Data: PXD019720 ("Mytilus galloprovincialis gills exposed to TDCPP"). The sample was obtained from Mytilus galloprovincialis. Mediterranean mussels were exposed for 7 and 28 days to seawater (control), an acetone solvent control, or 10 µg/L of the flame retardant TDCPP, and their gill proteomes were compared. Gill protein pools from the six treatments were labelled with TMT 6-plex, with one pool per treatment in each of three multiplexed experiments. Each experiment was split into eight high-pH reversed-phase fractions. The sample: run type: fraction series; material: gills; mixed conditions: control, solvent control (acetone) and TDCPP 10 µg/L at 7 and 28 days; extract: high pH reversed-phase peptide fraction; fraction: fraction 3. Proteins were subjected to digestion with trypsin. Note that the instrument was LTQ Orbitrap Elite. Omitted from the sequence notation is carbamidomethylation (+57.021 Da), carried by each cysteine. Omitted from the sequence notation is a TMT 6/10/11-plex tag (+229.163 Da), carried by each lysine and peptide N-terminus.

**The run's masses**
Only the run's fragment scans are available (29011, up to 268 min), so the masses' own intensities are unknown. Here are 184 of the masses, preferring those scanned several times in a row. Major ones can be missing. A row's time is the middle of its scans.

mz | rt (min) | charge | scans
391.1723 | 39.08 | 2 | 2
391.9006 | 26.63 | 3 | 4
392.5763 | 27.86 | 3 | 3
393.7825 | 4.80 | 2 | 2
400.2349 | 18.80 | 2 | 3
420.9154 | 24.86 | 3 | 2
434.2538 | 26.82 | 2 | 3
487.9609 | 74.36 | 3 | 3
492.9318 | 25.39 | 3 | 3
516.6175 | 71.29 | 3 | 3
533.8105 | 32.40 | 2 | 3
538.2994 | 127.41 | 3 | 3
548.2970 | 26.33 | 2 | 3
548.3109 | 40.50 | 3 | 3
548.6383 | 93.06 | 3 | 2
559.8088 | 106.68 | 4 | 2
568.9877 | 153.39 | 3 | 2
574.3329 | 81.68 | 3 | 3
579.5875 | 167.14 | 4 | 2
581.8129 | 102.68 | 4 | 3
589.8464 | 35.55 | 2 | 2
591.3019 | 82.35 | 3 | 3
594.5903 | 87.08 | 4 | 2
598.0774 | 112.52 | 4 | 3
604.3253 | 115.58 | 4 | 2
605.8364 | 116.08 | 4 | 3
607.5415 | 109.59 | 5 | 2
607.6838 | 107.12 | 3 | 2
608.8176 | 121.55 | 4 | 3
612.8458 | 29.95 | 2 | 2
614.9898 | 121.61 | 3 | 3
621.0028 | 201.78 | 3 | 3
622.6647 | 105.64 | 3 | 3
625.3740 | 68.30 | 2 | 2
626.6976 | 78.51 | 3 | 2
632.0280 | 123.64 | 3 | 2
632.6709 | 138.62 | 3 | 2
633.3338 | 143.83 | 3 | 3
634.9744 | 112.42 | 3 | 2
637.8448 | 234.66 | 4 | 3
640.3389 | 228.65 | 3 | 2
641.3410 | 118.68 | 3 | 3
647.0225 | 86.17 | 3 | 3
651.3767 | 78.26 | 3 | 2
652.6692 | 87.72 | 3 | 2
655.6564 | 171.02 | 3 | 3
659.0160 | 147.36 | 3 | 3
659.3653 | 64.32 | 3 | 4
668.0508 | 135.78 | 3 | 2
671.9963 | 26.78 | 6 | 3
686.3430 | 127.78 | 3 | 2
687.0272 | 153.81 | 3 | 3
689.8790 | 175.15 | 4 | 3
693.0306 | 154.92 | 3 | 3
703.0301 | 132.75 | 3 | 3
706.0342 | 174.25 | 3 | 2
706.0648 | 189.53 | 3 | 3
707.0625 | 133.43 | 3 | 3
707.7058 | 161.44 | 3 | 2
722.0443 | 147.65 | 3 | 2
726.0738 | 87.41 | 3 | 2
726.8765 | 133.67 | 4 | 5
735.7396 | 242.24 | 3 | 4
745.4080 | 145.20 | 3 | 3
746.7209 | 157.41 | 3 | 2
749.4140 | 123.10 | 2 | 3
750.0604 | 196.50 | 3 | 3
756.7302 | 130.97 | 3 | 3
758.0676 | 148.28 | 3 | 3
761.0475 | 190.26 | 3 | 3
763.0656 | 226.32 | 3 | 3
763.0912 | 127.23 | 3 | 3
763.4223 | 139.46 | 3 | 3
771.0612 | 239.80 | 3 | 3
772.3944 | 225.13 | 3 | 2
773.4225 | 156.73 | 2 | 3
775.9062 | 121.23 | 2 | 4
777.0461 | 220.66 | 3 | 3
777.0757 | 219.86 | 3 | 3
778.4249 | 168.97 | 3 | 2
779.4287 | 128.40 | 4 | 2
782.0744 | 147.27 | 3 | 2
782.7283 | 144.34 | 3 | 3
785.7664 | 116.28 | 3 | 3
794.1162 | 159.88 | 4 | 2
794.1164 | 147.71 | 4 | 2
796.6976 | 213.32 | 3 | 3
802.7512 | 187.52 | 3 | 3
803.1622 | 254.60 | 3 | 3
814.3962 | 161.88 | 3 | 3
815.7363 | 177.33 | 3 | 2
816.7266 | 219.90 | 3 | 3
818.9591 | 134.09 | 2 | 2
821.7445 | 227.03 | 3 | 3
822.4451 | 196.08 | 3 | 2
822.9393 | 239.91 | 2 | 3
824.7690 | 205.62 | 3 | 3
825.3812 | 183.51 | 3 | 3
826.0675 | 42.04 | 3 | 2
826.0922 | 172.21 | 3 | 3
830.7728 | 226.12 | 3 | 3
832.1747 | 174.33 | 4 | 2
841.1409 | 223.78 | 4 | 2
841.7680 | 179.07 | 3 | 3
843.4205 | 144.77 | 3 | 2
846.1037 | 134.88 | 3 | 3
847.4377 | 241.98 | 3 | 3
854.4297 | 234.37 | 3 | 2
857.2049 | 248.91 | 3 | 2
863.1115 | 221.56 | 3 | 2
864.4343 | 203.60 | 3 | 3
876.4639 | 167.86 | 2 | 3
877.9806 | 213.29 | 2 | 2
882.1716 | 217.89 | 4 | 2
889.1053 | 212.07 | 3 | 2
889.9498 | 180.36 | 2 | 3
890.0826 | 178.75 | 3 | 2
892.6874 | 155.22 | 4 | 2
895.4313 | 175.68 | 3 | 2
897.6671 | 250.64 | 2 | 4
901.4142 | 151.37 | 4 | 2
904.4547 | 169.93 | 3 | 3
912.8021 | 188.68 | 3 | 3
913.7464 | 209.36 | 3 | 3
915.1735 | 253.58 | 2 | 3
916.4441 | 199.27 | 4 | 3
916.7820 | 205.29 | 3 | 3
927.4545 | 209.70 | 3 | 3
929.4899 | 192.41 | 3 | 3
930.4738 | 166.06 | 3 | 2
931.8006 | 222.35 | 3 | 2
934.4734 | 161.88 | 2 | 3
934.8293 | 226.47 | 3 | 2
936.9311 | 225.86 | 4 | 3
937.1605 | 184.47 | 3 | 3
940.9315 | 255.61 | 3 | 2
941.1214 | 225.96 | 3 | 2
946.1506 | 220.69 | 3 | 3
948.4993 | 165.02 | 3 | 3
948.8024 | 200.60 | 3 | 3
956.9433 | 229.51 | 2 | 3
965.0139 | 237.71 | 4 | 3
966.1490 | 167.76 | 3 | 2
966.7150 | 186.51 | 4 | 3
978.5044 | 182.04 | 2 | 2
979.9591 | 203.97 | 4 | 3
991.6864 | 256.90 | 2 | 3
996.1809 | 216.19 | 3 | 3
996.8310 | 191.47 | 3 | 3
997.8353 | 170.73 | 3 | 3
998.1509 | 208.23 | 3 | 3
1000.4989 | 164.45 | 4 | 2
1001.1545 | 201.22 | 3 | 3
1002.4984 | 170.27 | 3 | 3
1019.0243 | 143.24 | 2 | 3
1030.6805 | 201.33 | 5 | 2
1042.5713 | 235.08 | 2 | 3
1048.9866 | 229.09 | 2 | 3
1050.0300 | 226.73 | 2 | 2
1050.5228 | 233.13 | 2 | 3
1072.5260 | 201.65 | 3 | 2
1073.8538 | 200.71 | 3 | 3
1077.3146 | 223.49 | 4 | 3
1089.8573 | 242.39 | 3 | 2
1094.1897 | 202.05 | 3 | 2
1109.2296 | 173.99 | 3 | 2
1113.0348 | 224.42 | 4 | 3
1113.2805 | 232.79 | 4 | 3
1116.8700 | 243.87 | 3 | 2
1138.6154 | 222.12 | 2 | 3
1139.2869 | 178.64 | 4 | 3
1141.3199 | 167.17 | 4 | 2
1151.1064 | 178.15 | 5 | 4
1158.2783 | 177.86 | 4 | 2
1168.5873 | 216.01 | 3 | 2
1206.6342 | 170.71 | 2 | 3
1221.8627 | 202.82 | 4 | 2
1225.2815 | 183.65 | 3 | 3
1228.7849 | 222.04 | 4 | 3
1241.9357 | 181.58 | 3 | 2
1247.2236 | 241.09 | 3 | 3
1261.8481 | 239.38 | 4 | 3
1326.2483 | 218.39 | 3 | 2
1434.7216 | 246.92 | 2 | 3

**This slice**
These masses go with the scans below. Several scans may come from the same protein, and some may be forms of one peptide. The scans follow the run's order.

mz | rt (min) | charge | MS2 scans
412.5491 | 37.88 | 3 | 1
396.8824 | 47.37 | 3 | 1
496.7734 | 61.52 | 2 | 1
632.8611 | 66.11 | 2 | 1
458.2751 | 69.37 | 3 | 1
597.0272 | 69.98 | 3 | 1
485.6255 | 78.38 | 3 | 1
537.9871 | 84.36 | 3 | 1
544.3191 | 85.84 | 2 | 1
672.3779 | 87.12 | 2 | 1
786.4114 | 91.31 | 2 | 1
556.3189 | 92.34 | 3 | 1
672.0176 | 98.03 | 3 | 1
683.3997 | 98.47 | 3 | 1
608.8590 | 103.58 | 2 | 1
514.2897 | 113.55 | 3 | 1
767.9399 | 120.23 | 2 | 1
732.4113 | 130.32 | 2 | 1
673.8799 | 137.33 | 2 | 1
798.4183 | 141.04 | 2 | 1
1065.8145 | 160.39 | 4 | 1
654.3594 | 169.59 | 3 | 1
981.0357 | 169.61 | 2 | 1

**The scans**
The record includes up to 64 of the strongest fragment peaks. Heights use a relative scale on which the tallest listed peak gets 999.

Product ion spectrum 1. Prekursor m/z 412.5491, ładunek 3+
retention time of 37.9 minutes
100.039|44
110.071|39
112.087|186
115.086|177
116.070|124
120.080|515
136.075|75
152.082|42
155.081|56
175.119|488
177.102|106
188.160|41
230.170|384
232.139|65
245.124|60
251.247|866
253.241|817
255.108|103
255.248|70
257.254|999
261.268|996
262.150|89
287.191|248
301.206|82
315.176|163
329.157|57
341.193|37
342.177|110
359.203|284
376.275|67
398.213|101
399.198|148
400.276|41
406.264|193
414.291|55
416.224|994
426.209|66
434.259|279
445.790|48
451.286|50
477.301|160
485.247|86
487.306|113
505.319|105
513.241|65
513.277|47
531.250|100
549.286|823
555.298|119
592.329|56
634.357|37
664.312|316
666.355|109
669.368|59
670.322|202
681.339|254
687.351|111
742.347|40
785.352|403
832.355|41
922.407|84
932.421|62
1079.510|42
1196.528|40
Likeliest peptide: GFDDRGPSR
How sure: 99%
Source protein: Translation initiation factor 4B (MGAL_10B052296, A0A8B6EXI2)
Identified fragments:
immonium R-NH3: 112.087
immonium F: 120.080
internal GP: 155.081
y1+: 175.119
tag ion: 230.170
y2-NH3+: 245.124
y2+: 262.150
b1+: 287.191
internal DRG: 329.157
y3-H2O+: 341.193
y3-NH3+: 342.177
y3+: 359.203
y4-H2O+: 398.213
y4-NH3+: 399.198
a2+: 406.264
y4+: 416.224
internal DRGP: 426.209
b2+: 434.259
b3+: 549.286
y5-NH3+: 555.298
b4+: 664.312
y6-NH3+: 670.322
y6+: 687.351
y7-NH3+: 785.352
y8-NH3+: 932.421

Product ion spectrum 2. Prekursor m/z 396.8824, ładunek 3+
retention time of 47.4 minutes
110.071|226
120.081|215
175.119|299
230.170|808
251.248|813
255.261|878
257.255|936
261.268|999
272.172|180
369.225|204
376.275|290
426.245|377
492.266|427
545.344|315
Likeliest peptide: FDDRGPPR
How sure: 95%
Source protein: Translation initiation factor 4B (MGAL_10B052296, A0A8B6EXI2)
Identified fragments:
immonium F: 120.081
y1+: 175.119
tag ion: 230.170
y2+: 272.172
y3+: 369.225
y4+: 426.245
b2+: 492.266

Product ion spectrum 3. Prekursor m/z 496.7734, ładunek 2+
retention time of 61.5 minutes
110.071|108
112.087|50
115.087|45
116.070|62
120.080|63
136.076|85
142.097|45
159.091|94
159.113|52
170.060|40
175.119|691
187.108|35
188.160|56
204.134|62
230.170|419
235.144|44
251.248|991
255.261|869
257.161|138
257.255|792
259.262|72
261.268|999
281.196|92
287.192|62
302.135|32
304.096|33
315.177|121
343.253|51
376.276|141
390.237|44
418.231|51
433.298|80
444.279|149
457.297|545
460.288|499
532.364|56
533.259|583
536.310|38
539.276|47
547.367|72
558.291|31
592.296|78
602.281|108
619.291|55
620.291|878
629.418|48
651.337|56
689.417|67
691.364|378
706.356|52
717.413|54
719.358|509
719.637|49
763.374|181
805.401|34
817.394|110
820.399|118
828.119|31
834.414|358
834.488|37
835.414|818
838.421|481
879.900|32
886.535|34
Likeliest peptide: GMDSVVR
How sure: 98%
Source protein: isocitrate dehydrogenase (NADP(+)) (MGAL_10B082744, A0A8B6C864)
Identified fragments:
immonium R-NH3: 112.087
y1+: 175.119
tag ion: 230.170
y2-NH3+: 257.161
b1+: 287.192
internal DSV: 302.135
a2+: 390.237
b2+: 418.231
y4+: 460.288
b3+: 533.259
y5-NH3+: 558.291
a4+: 592.296
b4-H2O+: 602.281
b4+: 620.291
a5+: 691.364
y6+: 706.356
b5+: 719.358

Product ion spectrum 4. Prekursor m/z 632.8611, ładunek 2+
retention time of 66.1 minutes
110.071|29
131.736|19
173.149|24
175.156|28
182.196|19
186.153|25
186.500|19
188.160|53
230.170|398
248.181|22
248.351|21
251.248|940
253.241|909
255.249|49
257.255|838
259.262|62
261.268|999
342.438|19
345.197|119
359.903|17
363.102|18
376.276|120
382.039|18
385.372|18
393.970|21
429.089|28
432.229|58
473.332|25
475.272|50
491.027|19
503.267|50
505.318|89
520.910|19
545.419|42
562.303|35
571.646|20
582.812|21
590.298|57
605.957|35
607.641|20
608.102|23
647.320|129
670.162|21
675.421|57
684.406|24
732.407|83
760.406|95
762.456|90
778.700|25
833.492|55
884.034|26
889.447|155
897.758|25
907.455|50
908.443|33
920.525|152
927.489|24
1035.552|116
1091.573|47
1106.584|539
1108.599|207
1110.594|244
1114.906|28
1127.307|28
Likeliest peptide: DSASGLEK
How sure: 99%
Source protein: Myeloid leukemia factor 1 (MGAL_10B001695, A0A8B6BGN5)
Identified fragments:
tag ion: 230.170
b1+: 345.197
y1+: 376.276
b2+: 432.229
a3+: 475.272
b3+: 503.267
y2+: 505.318
a4+: 562.303
b4+: 590.298
b5+: 647.320
y4+: 675.421
a6+: 732.407
b6+: 760.406
y5+: 762.456
y6+: 833.492
b7+: 889.447
y7+: 920.525

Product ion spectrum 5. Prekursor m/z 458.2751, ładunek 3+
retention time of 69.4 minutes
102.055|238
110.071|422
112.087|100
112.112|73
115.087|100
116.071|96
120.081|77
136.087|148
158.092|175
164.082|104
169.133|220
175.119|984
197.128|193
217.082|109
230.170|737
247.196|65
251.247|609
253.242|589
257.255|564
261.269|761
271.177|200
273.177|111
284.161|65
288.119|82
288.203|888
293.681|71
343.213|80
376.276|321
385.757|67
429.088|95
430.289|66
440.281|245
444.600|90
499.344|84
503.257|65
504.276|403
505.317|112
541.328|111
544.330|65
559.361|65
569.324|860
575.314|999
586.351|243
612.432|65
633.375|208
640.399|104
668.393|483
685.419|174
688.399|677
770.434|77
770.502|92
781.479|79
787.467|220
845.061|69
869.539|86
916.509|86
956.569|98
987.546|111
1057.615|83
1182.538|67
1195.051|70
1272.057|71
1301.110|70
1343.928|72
Likeliest peptide: RAEVLASEIR
How sure: 99%
Source protein: Intraflagellar transport protein 74 (MGAL_10B066030, A0A8B6GD36)
Identified fragments:
immonium E: 102.055
immonium R-NH3: 112.087
y1-NH3+: 158.092
y1+: 175.119
internal SE: 217.082
tag ion: 230.170
y2-NH3+: 271.177
internal ASE: 288.119
y2+: 288.203
b3++: 293.681
b4++: 343.213
b2-NH3+: 440.281
y4+: 504.276
b3-NH3+: 569.324
y5+: 575.314
b3+: 586.351
b4-NH3+: 668.393
b4+: 685.419
y6+: 688.399
y7-NH3+: 770.434
b5-NH3+: 781.479
y7+: 787.467
b6+: 869.539
y8+: 916.509
b7+: 956.569
y9+: 987.546

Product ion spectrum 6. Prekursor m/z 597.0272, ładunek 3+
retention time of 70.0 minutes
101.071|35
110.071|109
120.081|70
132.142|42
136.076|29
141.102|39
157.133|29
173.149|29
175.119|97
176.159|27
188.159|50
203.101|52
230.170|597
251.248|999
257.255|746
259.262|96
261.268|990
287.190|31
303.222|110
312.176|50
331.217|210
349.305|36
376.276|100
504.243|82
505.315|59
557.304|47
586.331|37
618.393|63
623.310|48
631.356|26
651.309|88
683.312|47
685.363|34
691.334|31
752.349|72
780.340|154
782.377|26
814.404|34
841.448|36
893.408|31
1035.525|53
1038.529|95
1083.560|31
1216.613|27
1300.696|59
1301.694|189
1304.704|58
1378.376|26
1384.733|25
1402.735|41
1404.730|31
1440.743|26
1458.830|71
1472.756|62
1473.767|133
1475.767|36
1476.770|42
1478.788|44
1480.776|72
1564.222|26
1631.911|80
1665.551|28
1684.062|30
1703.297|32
Likeliest peptide: TPEQEKIEK
How sure: 90%
Source protein: Eukaryotic translation initiation factor 3 subunit C (MGAL_10B020145, A0A8B6D4L3)
Identified fragments:
immonium Q: 101.071
a1+: 303.222
b1+: 331.217
y1+: 376.276
y2+: 505.315
b3+: 557.304
b6++: 586.331
y3+: 618.393
b4+: 685.363
b5+: 814.404
y8+: 1458.830

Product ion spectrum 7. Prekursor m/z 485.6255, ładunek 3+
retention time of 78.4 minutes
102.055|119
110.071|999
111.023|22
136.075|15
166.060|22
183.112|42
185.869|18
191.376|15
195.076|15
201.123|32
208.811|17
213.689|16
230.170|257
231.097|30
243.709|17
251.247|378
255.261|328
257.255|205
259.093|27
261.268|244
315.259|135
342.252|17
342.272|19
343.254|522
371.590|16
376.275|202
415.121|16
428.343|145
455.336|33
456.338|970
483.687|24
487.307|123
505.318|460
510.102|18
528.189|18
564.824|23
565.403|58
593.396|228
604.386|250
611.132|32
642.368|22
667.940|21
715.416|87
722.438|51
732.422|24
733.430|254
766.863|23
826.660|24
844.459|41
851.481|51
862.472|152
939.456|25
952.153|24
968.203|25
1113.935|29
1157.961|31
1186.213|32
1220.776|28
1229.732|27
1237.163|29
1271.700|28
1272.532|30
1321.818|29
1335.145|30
Likeliest peptide: LIHEEVEK
How sure: 98%
Source protein: Cilia- and flagella-associated protein 53 (MGAL_10B045798, A0A8B6BL13)
Identified fragments:
immonium E: 102.055
immonium H: 110.071
tag ion: 230.170
internal EE-CO: 231.097
internal EE: 259.093
a1+: 315.259
b1+: 343.254
y1+: 376.275
a2+: 428.343
b2+: 456.338
y2-H2O+: 487.307
y2+: 505.318
a3+: 565.403
b3+: 593.396
y3+: 604.386
y4-H2O+: 715.416
b4+: 722.438
y4+: 733.430
y5-H2O+: 844.459
b5+: 851.481
y5+: 862.472

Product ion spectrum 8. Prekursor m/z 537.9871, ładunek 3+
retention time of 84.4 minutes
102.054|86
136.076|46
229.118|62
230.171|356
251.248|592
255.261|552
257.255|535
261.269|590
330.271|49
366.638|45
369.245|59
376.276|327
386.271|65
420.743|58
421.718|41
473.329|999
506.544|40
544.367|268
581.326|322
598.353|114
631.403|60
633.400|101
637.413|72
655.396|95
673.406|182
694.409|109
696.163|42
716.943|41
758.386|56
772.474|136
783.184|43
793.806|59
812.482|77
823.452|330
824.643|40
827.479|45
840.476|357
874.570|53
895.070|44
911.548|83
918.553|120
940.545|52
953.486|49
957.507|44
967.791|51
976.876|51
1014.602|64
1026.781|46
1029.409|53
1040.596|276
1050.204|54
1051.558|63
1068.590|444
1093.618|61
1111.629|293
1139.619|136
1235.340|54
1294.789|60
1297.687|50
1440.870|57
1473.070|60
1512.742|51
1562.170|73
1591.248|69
Likeliest peptide: RPDIEVEAPK
How sure: 99%
Source protein: Transglutaminase 1 (MGAL_10B082882, A0A8B6EMR0)
Identified fragments:
immonium E: 102.054
internal DI: 229.118
tag ion: 230.171
y1+: 376.276
b1+: 386.271
b5++: 420.743
y2+: 473.329
y3+: 544.367
b3-NH3+: 581.326
b3+: 598.353
y4-H2O+: 655.396
y4+: 673.406
b4-NH3+: 694.409
y5+: 772.474
a5+: 812.482
b5-NH3+: 823.452
b5+: 840.476
y7+: 1014.602
a7+: 1040.596
b7-NH3+: 1051.558
b7+: 1068.590
y8-H2O+: 1111.629
b8+: 1139.619

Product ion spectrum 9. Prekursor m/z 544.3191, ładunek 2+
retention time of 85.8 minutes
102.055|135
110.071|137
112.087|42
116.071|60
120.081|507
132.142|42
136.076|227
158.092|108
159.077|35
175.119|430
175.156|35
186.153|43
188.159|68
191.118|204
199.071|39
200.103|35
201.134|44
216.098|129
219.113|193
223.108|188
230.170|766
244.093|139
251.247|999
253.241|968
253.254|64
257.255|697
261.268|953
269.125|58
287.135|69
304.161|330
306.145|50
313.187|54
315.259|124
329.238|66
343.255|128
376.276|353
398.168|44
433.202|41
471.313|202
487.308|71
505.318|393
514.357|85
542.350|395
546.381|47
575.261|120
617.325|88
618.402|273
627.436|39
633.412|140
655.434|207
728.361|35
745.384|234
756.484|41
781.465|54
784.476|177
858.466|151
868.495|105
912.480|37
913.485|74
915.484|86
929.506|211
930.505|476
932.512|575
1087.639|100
Likeliest peptide: IQALEER
How sure: 99%
Source protein: Dynein regulatry complex protein 1 (MGAL_10B004609, A0A8B6DGU4)
Identified fragments:
immonium E: 102.055
immonium R-NH3: 112.087
y1-NH3+: 158.092
y1+: 175.119
tag ion: 230.170
y2-NH3+: 287.135
y2+: 304.161
internal QAL: 313.187
a1+: 315.259
b1+: 343.255
y3+: 433.202
b2+: 471.313
a3+: 514.357
b3+: 542.350
y5+: 617.325
a4+: 627.436
b4+: 655.434
y6-NH3+: 728.361
y6+: 745.384
a5+: 756.484
b5+: 784.476

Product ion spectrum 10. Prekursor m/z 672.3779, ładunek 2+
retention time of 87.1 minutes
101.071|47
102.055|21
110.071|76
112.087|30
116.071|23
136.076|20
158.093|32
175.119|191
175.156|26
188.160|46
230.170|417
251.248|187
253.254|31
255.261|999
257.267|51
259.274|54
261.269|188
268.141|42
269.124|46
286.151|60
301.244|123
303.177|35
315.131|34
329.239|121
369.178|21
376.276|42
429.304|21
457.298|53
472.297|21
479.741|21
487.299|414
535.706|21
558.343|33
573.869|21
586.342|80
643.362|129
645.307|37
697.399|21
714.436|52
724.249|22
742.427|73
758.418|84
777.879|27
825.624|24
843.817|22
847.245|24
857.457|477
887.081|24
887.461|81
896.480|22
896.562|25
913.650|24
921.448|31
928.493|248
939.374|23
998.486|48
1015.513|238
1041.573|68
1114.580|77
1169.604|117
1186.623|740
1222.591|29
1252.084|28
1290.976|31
Likeliest peptide: VQELQNDIR
How sure: 40%
Other candidates: anything else (60%)
Source protein: Uncharacterized protein (MGAL_10B082054, A0A8B6DTL3), if the peptide is right
Identified fragments:
immonium Q: 101.071
immonium E: 102.055
immonium R-NH3: 112.087
y1-NH3+: 158.093
y1+: 175.119
tag ion: 230.170
a1+: 301.244
b1+: 329.239
a2+: 429.304
b2+: 457.298
a3+: 558.343
b3+: 586.342
y6+: 758.418
y7+: 887.461
y8-NH3+: 998.486
y8+: 1015.513

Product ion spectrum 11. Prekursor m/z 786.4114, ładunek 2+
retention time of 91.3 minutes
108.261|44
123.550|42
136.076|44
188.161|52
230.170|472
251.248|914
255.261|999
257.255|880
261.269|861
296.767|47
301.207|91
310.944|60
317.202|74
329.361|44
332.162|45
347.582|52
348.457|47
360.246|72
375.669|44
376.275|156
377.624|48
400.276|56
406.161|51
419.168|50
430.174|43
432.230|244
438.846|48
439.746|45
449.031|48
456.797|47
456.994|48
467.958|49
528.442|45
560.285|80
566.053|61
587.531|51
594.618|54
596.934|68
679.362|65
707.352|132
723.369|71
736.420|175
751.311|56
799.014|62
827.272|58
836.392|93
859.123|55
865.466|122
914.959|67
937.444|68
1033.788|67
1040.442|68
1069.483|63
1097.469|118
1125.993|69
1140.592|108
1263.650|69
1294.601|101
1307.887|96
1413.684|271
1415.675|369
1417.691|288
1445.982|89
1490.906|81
Likeliest peptide: SDQFETCVK
How sure: 99%
Source protein: Glycerol-3-phosphate dehydrogenase [NAD(+)] (MGAL_10B089656, A0A8B6H6J5)
Identified fragments:
tag ion: 230.170
b1+: 317.202
y1+: 376.275
b2+: 432.230
b3+: 560.285
a4+: 679.362
b4+: 707.352
y4+: 736.420
b5+: 836.392
y5+: 865.466
b6+: 937.444
a7+: 1069.483
b7+: 1097.469
y7+: 1140.592

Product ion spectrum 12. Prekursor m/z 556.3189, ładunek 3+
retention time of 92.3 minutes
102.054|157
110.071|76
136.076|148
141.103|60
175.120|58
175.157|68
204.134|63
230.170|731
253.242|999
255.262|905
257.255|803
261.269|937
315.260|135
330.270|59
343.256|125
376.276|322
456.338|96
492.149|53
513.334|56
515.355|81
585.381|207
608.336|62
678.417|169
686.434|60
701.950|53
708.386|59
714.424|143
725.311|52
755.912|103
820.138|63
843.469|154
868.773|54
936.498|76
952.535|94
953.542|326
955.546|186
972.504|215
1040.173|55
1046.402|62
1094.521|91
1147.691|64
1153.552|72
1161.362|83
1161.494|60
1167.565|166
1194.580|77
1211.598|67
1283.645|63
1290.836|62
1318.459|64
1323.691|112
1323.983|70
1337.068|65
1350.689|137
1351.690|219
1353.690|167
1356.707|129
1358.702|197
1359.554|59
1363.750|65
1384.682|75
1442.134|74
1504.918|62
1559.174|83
Likeliest peptide: ILEEEEYRK
How sure: 99%
Source protein: Protein FAM161A (MGAL_10B076631, A0A8B6CW84)
Identified fragments:
immonium E: 102.054
immonium Y: 136.076
tag ion: 230.170
a1+: 315.260
b1+: 343.256
y1+: 376.276
b2+: 456.338
y2-NH3+: 515.355
b3+: 585.381
y3-NH3+: 678.417
a4+: 686.434
b4+: 714.424
b5+: 843.469
y5-NH3+: 936.498
y5+: 953.542
b6+: 972.504
y7-NH3+: 1194.580
y7+: 1211.598

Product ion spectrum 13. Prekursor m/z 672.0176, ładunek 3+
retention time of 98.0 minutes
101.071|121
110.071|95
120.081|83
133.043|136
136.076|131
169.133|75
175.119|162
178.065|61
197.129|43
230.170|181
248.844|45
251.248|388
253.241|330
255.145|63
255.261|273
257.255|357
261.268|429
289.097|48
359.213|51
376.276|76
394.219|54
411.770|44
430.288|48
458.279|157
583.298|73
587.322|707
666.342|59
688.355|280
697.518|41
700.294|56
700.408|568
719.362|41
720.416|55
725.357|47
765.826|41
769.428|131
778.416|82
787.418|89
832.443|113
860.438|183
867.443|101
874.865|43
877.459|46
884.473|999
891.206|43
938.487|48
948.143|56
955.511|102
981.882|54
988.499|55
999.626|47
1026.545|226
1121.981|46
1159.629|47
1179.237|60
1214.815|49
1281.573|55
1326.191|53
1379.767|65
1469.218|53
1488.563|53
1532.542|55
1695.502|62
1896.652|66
Likeliest peptide: EVELCQAAPVYNHVR
How sure: 99%
Source protein: Uncharacterized protein (MGAL_10B025050, A0A8B6DXL8)
Identified fragments:
immonium Q: 101.071
immonium H: 110.071
immonium C(cam): 133.043
immonium Y: 136.076
internal PV-CO: 169.133
y1+: 175.119
internal PV: 197.129
tag ion: 230.170
internal CQ: 289.097
b1+: 359.213
y6++: 394.219
a2+: 430.288
b2+: 458.279
b3+: 587.322
p-NH3+++: 666.342
y5+: 688.355
b4+: 700.408
y6+: 787.418
a5+: 832.443
b5+: 860.438
y7-NH3+: 867.443
y7+: 884.473
y8-NH3+: 938.487
y8+: 955.511
b6+: 988.499
y9+: 1026.545

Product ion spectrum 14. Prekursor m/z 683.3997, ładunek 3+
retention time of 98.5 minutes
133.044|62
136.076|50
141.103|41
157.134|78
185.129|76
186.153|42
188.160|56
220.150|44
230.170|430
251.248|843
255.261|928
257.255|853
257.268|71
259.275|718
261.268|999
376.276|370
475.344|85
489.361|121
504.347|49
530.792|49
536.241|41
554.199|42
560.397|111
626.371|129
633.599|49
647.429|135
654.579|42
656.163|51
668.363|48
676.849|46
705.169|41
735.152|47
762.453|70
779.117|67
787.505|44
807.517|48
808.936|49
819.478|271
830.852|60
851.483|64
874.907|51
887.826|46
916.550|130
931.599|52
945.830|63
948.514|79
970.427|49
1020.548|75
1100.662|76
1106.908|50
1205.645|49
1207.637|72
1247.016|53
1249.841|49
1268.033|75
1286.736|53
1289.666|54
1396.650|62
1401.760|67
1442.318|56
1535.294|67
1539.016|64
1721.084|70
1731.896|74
Likeliest peptide: KAEELAEGDSALK
How sure: 99%
Source protein: Large ribosomal subunit protein mL42 (MGAL_10B035489, A0A8B6HHN6)
Identified fragments:
tag ion: 230.170
y1+: 376.276
y2+: 489.361
y3+: 560.397
y4+: 647.429
y5+: 762.453
b3+: 787.505
y6+: 819.478
b4+: 916.550
y7+: 948.514
b6+: 1100.662
b8+: 1286.736
b9+: 1401.760

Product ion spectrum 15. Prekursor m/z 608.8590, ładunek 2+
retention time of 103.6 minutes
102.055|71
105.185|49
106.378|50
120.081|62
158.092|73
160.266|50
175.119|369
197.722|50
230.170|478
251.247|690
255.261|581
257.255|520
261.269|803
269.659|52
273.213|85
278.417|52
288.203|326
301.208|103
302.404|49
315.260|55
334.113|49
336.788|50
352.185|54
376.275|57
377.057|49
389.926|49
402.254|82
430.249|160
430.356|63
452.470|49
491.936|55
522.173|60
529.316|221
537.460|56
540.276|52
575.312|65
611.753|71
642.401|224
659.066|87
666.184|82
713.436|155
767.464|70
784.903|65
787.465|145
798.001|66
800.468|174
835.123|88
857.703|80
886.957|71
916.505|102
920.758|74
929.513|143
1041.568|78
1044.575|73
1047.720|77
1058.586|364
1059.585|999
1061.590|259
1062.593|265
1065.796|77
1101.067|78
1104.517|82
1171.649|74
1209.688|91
Relative to scan 5, the neutral mass is about 156.10 Da lighter. Shared peaks include that scan's y1+, y2+, y5+, y7+ and y8+. Shifted by that mass: scan 5's b3+ to 430.249 (b2+ here), b4+ to 529.316 (b3+ here), b6+ to 713.436 (b5+ here), b7+ to 800.468 (b6+ here).
Likeliest peptide: AEVLASEIR
How sure: 99%
Source protein: Intraflagellar transport protein 74 (MGAL_10B066030, A0A8B6GD36)
Identified fragments:
immonium E: 102.055
y1-NH3+: 158.092
y1+: 175.119
tag ion: 230.170
a1+: 273.213
y2+: 288.203
b1+: 301.208
a2+: 402.254
b2+: 430.249
b3+: 529.316
y5+: 575.312
b4+: 642.401
b5+: 713.436
y7+: 787.465
b6+: 800.468
y8+: 916.505
b7+: 929.513

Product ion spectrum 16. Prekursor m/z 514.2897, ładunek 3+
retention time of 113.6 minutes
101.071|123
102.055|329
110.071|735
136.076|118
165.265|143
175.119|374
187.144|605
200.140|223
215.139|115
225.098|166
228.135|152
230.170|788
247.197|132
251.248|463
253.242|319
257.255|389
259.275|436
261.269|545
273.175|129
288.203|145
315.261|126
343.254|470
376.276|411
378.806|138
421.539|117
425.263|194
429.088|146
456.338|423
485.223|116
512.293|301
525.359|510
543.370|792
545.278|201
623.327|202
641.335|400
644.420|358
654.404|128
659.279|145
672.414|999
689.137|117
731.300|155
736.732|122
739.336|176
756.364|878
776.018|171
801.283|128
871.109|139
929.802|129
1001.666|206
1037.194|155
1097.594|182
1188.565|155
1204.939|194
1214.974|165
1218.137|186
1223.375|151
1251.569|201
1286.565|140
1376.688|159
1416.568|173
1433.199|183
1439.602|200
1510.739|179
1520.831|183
Likeliest peptide: ILSEIDESHIR
How sure: 99%
Source protein: Maestro heat-like repeat-containing protein family member 1 (MGAL_10B034586, A0A8B6GHN6)
Identified fragments:
immonium E: 102.055
immonium H: 110.071
y1+: 175.119
tag ion: 230.170
y2+: 288.203
a1+: 315.261
b1+: 343.254
y3+: 425.263
b2+: 456.338
y4+: 512.293
b3-H2O+: 525.359
b3+: 543.370
y5-H2O+: 623.327
y5+: 641.335
a4+: 644.420
b4-H2O+: 654.404
b4+: 672.414
y6-NH3+: 739.336
y6+: 756.364

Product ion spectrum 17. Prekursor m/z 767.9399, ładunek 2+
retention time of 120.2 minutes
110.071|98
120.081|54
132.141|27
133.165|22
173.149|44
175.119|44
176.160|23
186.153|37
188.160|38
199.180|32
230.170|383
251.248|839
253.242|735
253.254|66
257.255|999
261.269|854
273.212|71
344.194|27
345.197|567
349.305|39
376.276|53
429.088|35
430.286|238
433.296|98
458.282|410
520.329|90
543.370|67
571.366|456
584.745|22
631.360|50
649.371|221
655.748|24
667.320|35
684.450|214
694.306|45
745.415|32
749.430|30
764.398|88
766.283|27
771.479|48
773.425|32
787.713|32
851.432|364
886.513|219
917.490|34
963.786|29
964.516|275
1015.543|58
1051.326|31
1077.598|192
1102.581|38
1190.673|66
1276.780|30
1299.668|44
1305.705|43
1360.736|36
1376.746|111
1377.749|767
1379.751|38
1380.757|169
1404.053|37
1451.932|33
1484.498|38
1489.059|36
Likeliest peptide: DILLSDESGK
How sure: 99%
Source protein: Uncharacterized protein (MGAL_10B046562, A0A8B6CGV3)
Identified fragments:
tag ion: 230.170
b1+: 345.197
y1+: 376.276
a2+: 430.286
y2+: 433.296
b2+: 458.282
y3+: 520.329
a3+: 543.370
b3+: 571.366
y4-H2O+: 631.360
y4+: 649.371
b4+: 684.450
y5+: 764.398
b5+: 771.479
y6+: 851.432
b6+: 886.513
y7+: 964.516
b7+: 1015.543
y8+: 1077.598
b8+: 1102.581
y9+: 1190.673

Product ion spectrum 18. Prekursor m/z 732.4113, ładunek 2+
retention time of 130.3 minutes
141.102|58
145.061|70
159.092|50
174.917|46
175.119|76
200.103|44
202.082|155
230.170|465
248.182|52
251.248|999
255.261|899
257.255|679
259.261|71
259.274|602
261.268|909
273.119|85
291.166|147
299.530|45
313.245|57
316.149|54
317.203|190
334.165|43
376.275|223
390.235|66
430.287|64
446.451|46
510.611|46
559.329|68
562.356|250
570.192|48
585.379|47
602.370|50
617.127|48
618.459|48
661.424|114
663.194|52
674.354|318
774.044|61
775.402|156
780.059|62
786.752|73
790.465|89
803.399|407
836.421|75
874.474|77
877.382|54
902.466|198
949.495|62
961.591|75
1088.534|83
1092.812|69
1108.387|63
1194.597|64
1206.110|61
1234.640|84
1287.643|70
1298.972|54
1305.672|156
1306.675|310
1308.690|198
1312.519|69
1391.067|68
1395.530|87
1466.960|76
Likeliest peptide: SLEDEVWK
How sure: 99%
Source protein: Protein FAM161A (MGAL_10B076631, A0A8B6CW84)
Identified fragments:
immonium W: 159.092
tag ion: 230.170
b1+: 317.203
y1+: 376.275
b2+: 430.287
b3+: 559.329
y2+: 562.356
y3+: 661.424
b4+: 674.354
a5+: 775.402
y4+: 790.465
b5+: 803.399
a6+: 874.474
b6+: 902.466
b7+: 1088.534

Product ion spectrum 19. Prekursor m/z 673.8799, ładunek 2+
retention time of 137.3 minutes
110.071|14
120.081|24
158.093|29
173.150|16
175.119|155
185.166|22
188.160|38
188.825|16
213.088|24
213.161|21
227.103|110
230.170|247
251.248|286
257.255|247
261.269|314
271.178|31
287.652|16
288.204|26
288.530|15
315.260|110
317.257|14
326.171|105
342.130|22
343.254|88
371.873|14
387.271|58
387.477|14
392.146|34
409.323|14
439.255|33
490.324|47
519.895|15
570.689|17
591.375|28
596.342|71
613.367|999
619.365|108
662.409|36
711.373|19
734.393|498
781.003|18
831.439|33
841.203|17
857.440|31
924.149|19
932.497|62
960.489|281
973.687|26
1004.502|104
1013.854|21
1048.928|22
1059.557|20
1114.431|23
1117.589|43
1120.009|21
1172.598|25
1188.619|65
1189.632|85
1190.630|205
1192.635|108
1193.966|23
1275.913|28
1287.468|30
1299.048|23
Likeliest peptide: IFEDPEVIR
How sure: 99%
Source protein: Eukaryotic translation initiation factor 3 subunit E (MGAL_10B018328, A0A8B6E095)
Identified fragments:
immonium F: 120.081
y1-NH3+: 158.093
y1+: 175.119
internal VI-CO: 185.166
internal DP: 213.088
internal VI: 213.161
internal PE: 227.103
tag ion: 230.170
y2-NH3+: 271.178
y2+: 288.204
a1+: 315.260
internal PEV: 326.171
internal EDP: 342.130
b1+: 343.254
y3+: 387.271
internal FED: 392.146
internal PEVI: 439.255
b2+: 490.324
a3+: 591.375
y5-NH3+: 596.342
y5+: 613.367
b3+: 619.365
y6-NH3+: 711.373
b4+: 734.393
b5+: 831.439
y7+: 857.440
a6+: 932.497
b6+: 960.489
y8+: 1004.502
b7+: 1059.557

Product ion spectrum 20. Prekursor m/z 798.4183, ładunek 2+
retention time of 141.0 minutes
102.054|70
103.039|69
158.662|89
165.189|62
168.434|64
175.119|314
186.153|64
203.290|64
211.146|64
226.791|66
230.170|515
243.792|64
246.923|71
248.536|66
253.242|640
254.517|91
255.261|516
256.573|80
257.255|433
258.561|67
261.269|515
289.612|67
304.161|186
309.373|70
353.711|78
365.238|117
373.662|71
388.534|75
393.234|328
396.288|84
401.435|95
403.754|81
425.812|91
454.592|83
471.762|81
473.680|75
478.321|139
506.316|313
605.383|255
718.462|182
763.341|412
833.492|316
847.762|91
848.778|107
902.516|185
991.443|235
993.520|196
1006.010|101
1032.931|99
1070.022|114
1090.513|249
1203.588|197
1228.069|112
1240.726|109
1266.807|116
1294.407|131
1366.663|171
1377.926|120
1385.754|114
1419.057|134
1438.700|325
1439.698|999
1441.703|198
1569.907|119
Likeliest peptide: YLVLDCVAEER
How sure: 99%
Source protein: Transcription elongation regulator 1 (MGAL_10B061028, A0A8B6FQY8)
Identified fragments:
immonium E: 102.054
y1+: 175.119
tag ion: 230.170
y2+: 304.161
a1+: 365.238
y6-NH3++: 373.662
b1+: 393.234
a2+: 478.321
b2+: 506.316
b3+: 605.383
b4+: 718.462
y6+: 763.341
b5+: 833.492
y8+: 991.443
b6+: 993.520
y9+: 1090.513
y10+: 1203.588

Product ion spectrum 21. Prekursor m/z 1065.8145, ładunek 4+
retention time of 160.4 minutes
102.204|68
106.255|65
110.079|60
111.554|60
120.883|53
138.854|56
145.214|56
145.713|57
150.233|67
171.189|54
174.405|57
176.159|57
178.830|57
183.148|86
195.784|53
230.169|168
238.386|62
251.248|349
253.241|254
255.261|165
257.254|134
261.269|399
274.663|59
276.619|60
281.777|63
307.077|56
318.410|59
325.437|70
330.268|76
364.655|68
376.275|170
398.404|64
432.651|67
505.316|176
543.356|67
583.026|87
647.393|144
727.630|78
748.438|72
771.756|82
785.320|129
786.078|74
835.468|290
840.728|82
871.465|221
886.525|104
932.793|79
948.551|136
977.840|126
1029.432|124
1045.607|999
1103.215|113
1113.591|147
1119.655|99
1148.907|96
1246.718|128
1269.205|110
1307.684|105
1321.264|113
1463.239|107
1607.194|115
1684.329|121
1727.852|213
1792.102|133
Likeliest peptide: DGQLLDIEVRDEDPGSKDDSIGTTSLPISTAAEK
How sure: 90%
Source protein: Extended synaptotagmin-2 (MGAL_10B067209, A0A8B6FLN2)
Identified fragments:
tag ion: 230.169
y1+: 376.275
y2+: 505.316
y4+: 647.393
y5+: 748.438
y6+: 835.468
b6+: 871.465
y7+: 948.551
y8+: 1045.607
b8+: 1113.591
b13+: 1727.852

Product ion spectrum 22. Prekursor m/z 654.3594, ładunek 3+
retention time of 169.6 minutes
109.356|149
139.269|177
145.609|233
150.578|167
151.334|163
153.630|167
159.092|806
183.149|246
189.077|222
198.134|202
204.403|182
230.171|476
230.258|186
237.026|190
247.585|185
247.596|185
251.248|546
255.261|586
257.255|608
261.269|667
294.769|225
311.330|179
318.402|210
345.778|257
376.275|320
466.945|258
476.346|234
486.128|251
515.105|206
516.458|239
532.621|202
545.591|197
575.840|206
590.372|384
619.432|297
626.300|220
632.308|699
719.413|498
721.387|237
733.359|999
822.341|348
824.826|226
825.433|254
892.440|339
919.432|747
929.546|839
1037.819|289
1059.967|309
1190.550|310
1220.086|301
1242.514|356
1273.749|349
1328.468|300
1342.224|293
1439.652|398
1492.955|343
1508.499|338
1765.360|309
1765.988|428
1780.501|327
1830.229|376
Likeliest peptide: GTEDTWLPLEDVK
How sure: 99%
Source protein: Extended synaptotagmin-2 (MGAL_10B067209, A0A8B6FLN2)
Identified fragments:
immonium W: 159.092
tag ion: 230.171
y1+: 376.275
y3+: 590.372
b4+: 632.308
y4+: 719.413
b5+: 733.359
b6+: 919.432
y6+: 929.546

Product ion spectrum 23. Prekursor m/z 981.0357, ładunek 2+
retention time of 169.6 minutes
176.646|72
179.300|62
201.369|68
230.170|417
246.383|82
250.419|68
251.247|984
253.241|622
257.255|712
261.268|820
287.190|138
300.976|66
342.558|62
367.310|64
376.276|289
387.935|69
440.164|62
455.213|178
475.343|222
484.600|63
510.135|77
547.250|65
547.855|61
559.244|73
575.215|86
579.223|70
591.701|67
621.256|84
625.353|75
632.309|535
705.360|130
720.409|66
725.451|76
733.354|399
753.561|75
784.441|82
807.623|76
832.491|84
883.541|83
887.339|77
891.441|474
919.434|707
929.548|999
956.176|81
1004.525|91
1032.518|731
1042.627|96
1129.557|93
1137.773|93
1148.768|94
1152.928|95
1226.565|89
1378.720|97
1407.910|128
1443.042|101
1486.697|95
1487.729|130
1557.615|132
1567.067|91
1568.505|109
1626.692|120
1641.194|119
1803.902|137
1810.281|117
Same neutral mass as scan 22, at another charge and at about the same time. Shared peaks include that scan's b4+, b5+, b6+, y1+ and y6+.
Likeliest peptide: GTEDTWLPLEDVK
How sure: 99%
Source protein: Extended synaptotagmin-2 (MGAL_10B067209, A0A8B6FLN2)
Identified fragments:
tag ion: 230.170
b1+: 287.190
y1+: 376.276
internal PLED: 455.213
y2+: 475.343
b4+: 632.309
a5+: 705.360
b5+: 733.354
y5+: 832.491
a6+: 891.441
b6+: 919.434
y6+: 929.548
a7+: 1004.525
b7+: 1032.518
y7+: 1042.627
b8+: 1129.557

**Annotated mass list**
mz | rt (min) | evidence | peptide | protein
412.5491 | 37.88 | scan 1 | GFDDRGPSR | Translation initiation factor 4B (A0A8B6EXI2)
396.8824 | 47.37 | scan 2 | FDDRGPPR | Translation initiation factor 4B (A0A8B6EXI2)
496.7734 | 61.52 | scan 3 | GMDSVVR | isocitrate dehydrogenase (NADP(+)) (A0A8B6C864)
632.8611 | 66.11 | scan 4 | DSASGLEK | Myeloid leukemia factor 1 (A0A8B6BGN5)
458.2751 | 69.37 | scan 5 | RAEVLASEIR | Intraflagellar transport protein 74 (A0A8B6GD36)
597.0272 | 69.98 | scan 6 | TPEQEKIEK | Eukaryotic translation initiation factor 3 subunit C (A0A8B6D4L3)
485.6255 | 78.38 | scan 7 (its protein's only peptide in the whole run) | LIHEEVEK | Cilia- and flagella-associated protein 53 (A0A8B6BL13) (rests on one peptide)
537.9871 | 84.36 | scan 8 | RPDIEVEAPK | Transglutaminase 1 (A0A8B6EMR0)
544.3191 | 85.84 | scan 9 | IQALEER | Dynein regulatry complex protein 1 (A0A8B6DGU4)
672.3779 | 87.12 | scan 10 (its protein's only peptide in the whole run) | VQELQNDIR (only a guess) | Uncharacterized protein (A0A8B6DTL3), if the peptide is right (rests on one peptide)
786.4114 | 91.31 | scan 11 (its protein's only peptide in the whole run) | SDQFETCVK | Glycerol-3-phosphate dehydrogenase [NAD(+)] (A0A8B6H6J5) (rests on one peptide)
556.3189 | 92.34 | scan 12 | ILEEEEYRK | Protein FAM161A (A0A8B6CW84)
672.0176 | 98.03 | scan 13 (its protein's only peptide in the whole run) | EVELCQAAPVYNHVR | Uncharacterized protein (A0A8B6DXL8) (rests on one peptide)
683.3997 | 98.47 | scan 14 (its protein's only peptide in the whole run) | KAEELAEGDSALK | Large ribosomal subunit protein mL42 (A0A8B6HHN6) (rests on one peptide)
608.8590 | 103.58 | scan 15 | AEVLASEIR | Intraflagellar transport protein 74 (A0A8B6GD36)
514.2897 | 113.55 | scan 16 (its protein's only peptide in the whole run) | ILSEIDESHIR | Maestro heat-like repeat-containing protein family member 1 (A0A8B6GHN6) (rests on one peptide)
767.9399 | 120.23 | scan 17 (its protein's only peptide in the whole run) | DILLSDESGK | Uncharacterized protein (A0A8B6CGV3) (rests on one peptide)
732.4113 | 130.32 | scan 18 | SLEDEVWK | Protein FAM161A (A0A8B6CW84)
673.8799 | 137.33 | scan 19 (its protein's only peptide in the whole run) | IFEDPEVIR | Eukaryotic translation initiation factor 3 subunit E (A0A8B6E095) (rests on one peptide)
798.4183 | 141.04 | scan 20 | YLVLDCVAEER | Transcription elongation regulator 1 (A0A8B6FQY8)
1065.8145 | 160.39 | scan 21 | DGQLLDIEVRDEDPGSKDDSIGTTSLPISTAAEK | Extended synaptotagmin-2 (A0A8B6FLN2)
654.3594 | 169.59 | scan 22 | GTEDTWLPLEDVK | Extended synaptotagmin-2 (A0A8B6FLN2)
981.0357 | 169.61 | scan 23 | GTEDTWLPLEDVK | Extended synaptotagmin-2 (A0A8B6FLN2)

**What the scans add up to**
- Scans 1 and 2: 2 peptides of Translation initiation factor 4B (MGAL_10B052296, A0A8B6EXI2). These scans cover residues 292-300 and 382-389 of its 451 residues.
- Scans 5 and 15: 2 peptides of Intraflagellar transport protein 74 (MGAL_10B066030, A0A8B6GD36). These scans cover residues 130-139 of its 593 residues.
- Scans 12 and 18: 2 peptides of Protein FAM161A (MGAL_10B076631, A0A8B6CW84). These scans cover residues 208-215 and 430-438 of its 733 residues.
- Scans 21, 22 and 23: 2 peptides of Extended synaptotagmin-2 (MGAL_10B067209, A0A8B6FLN2). These scans cover residues 248-294 of its 706 residues.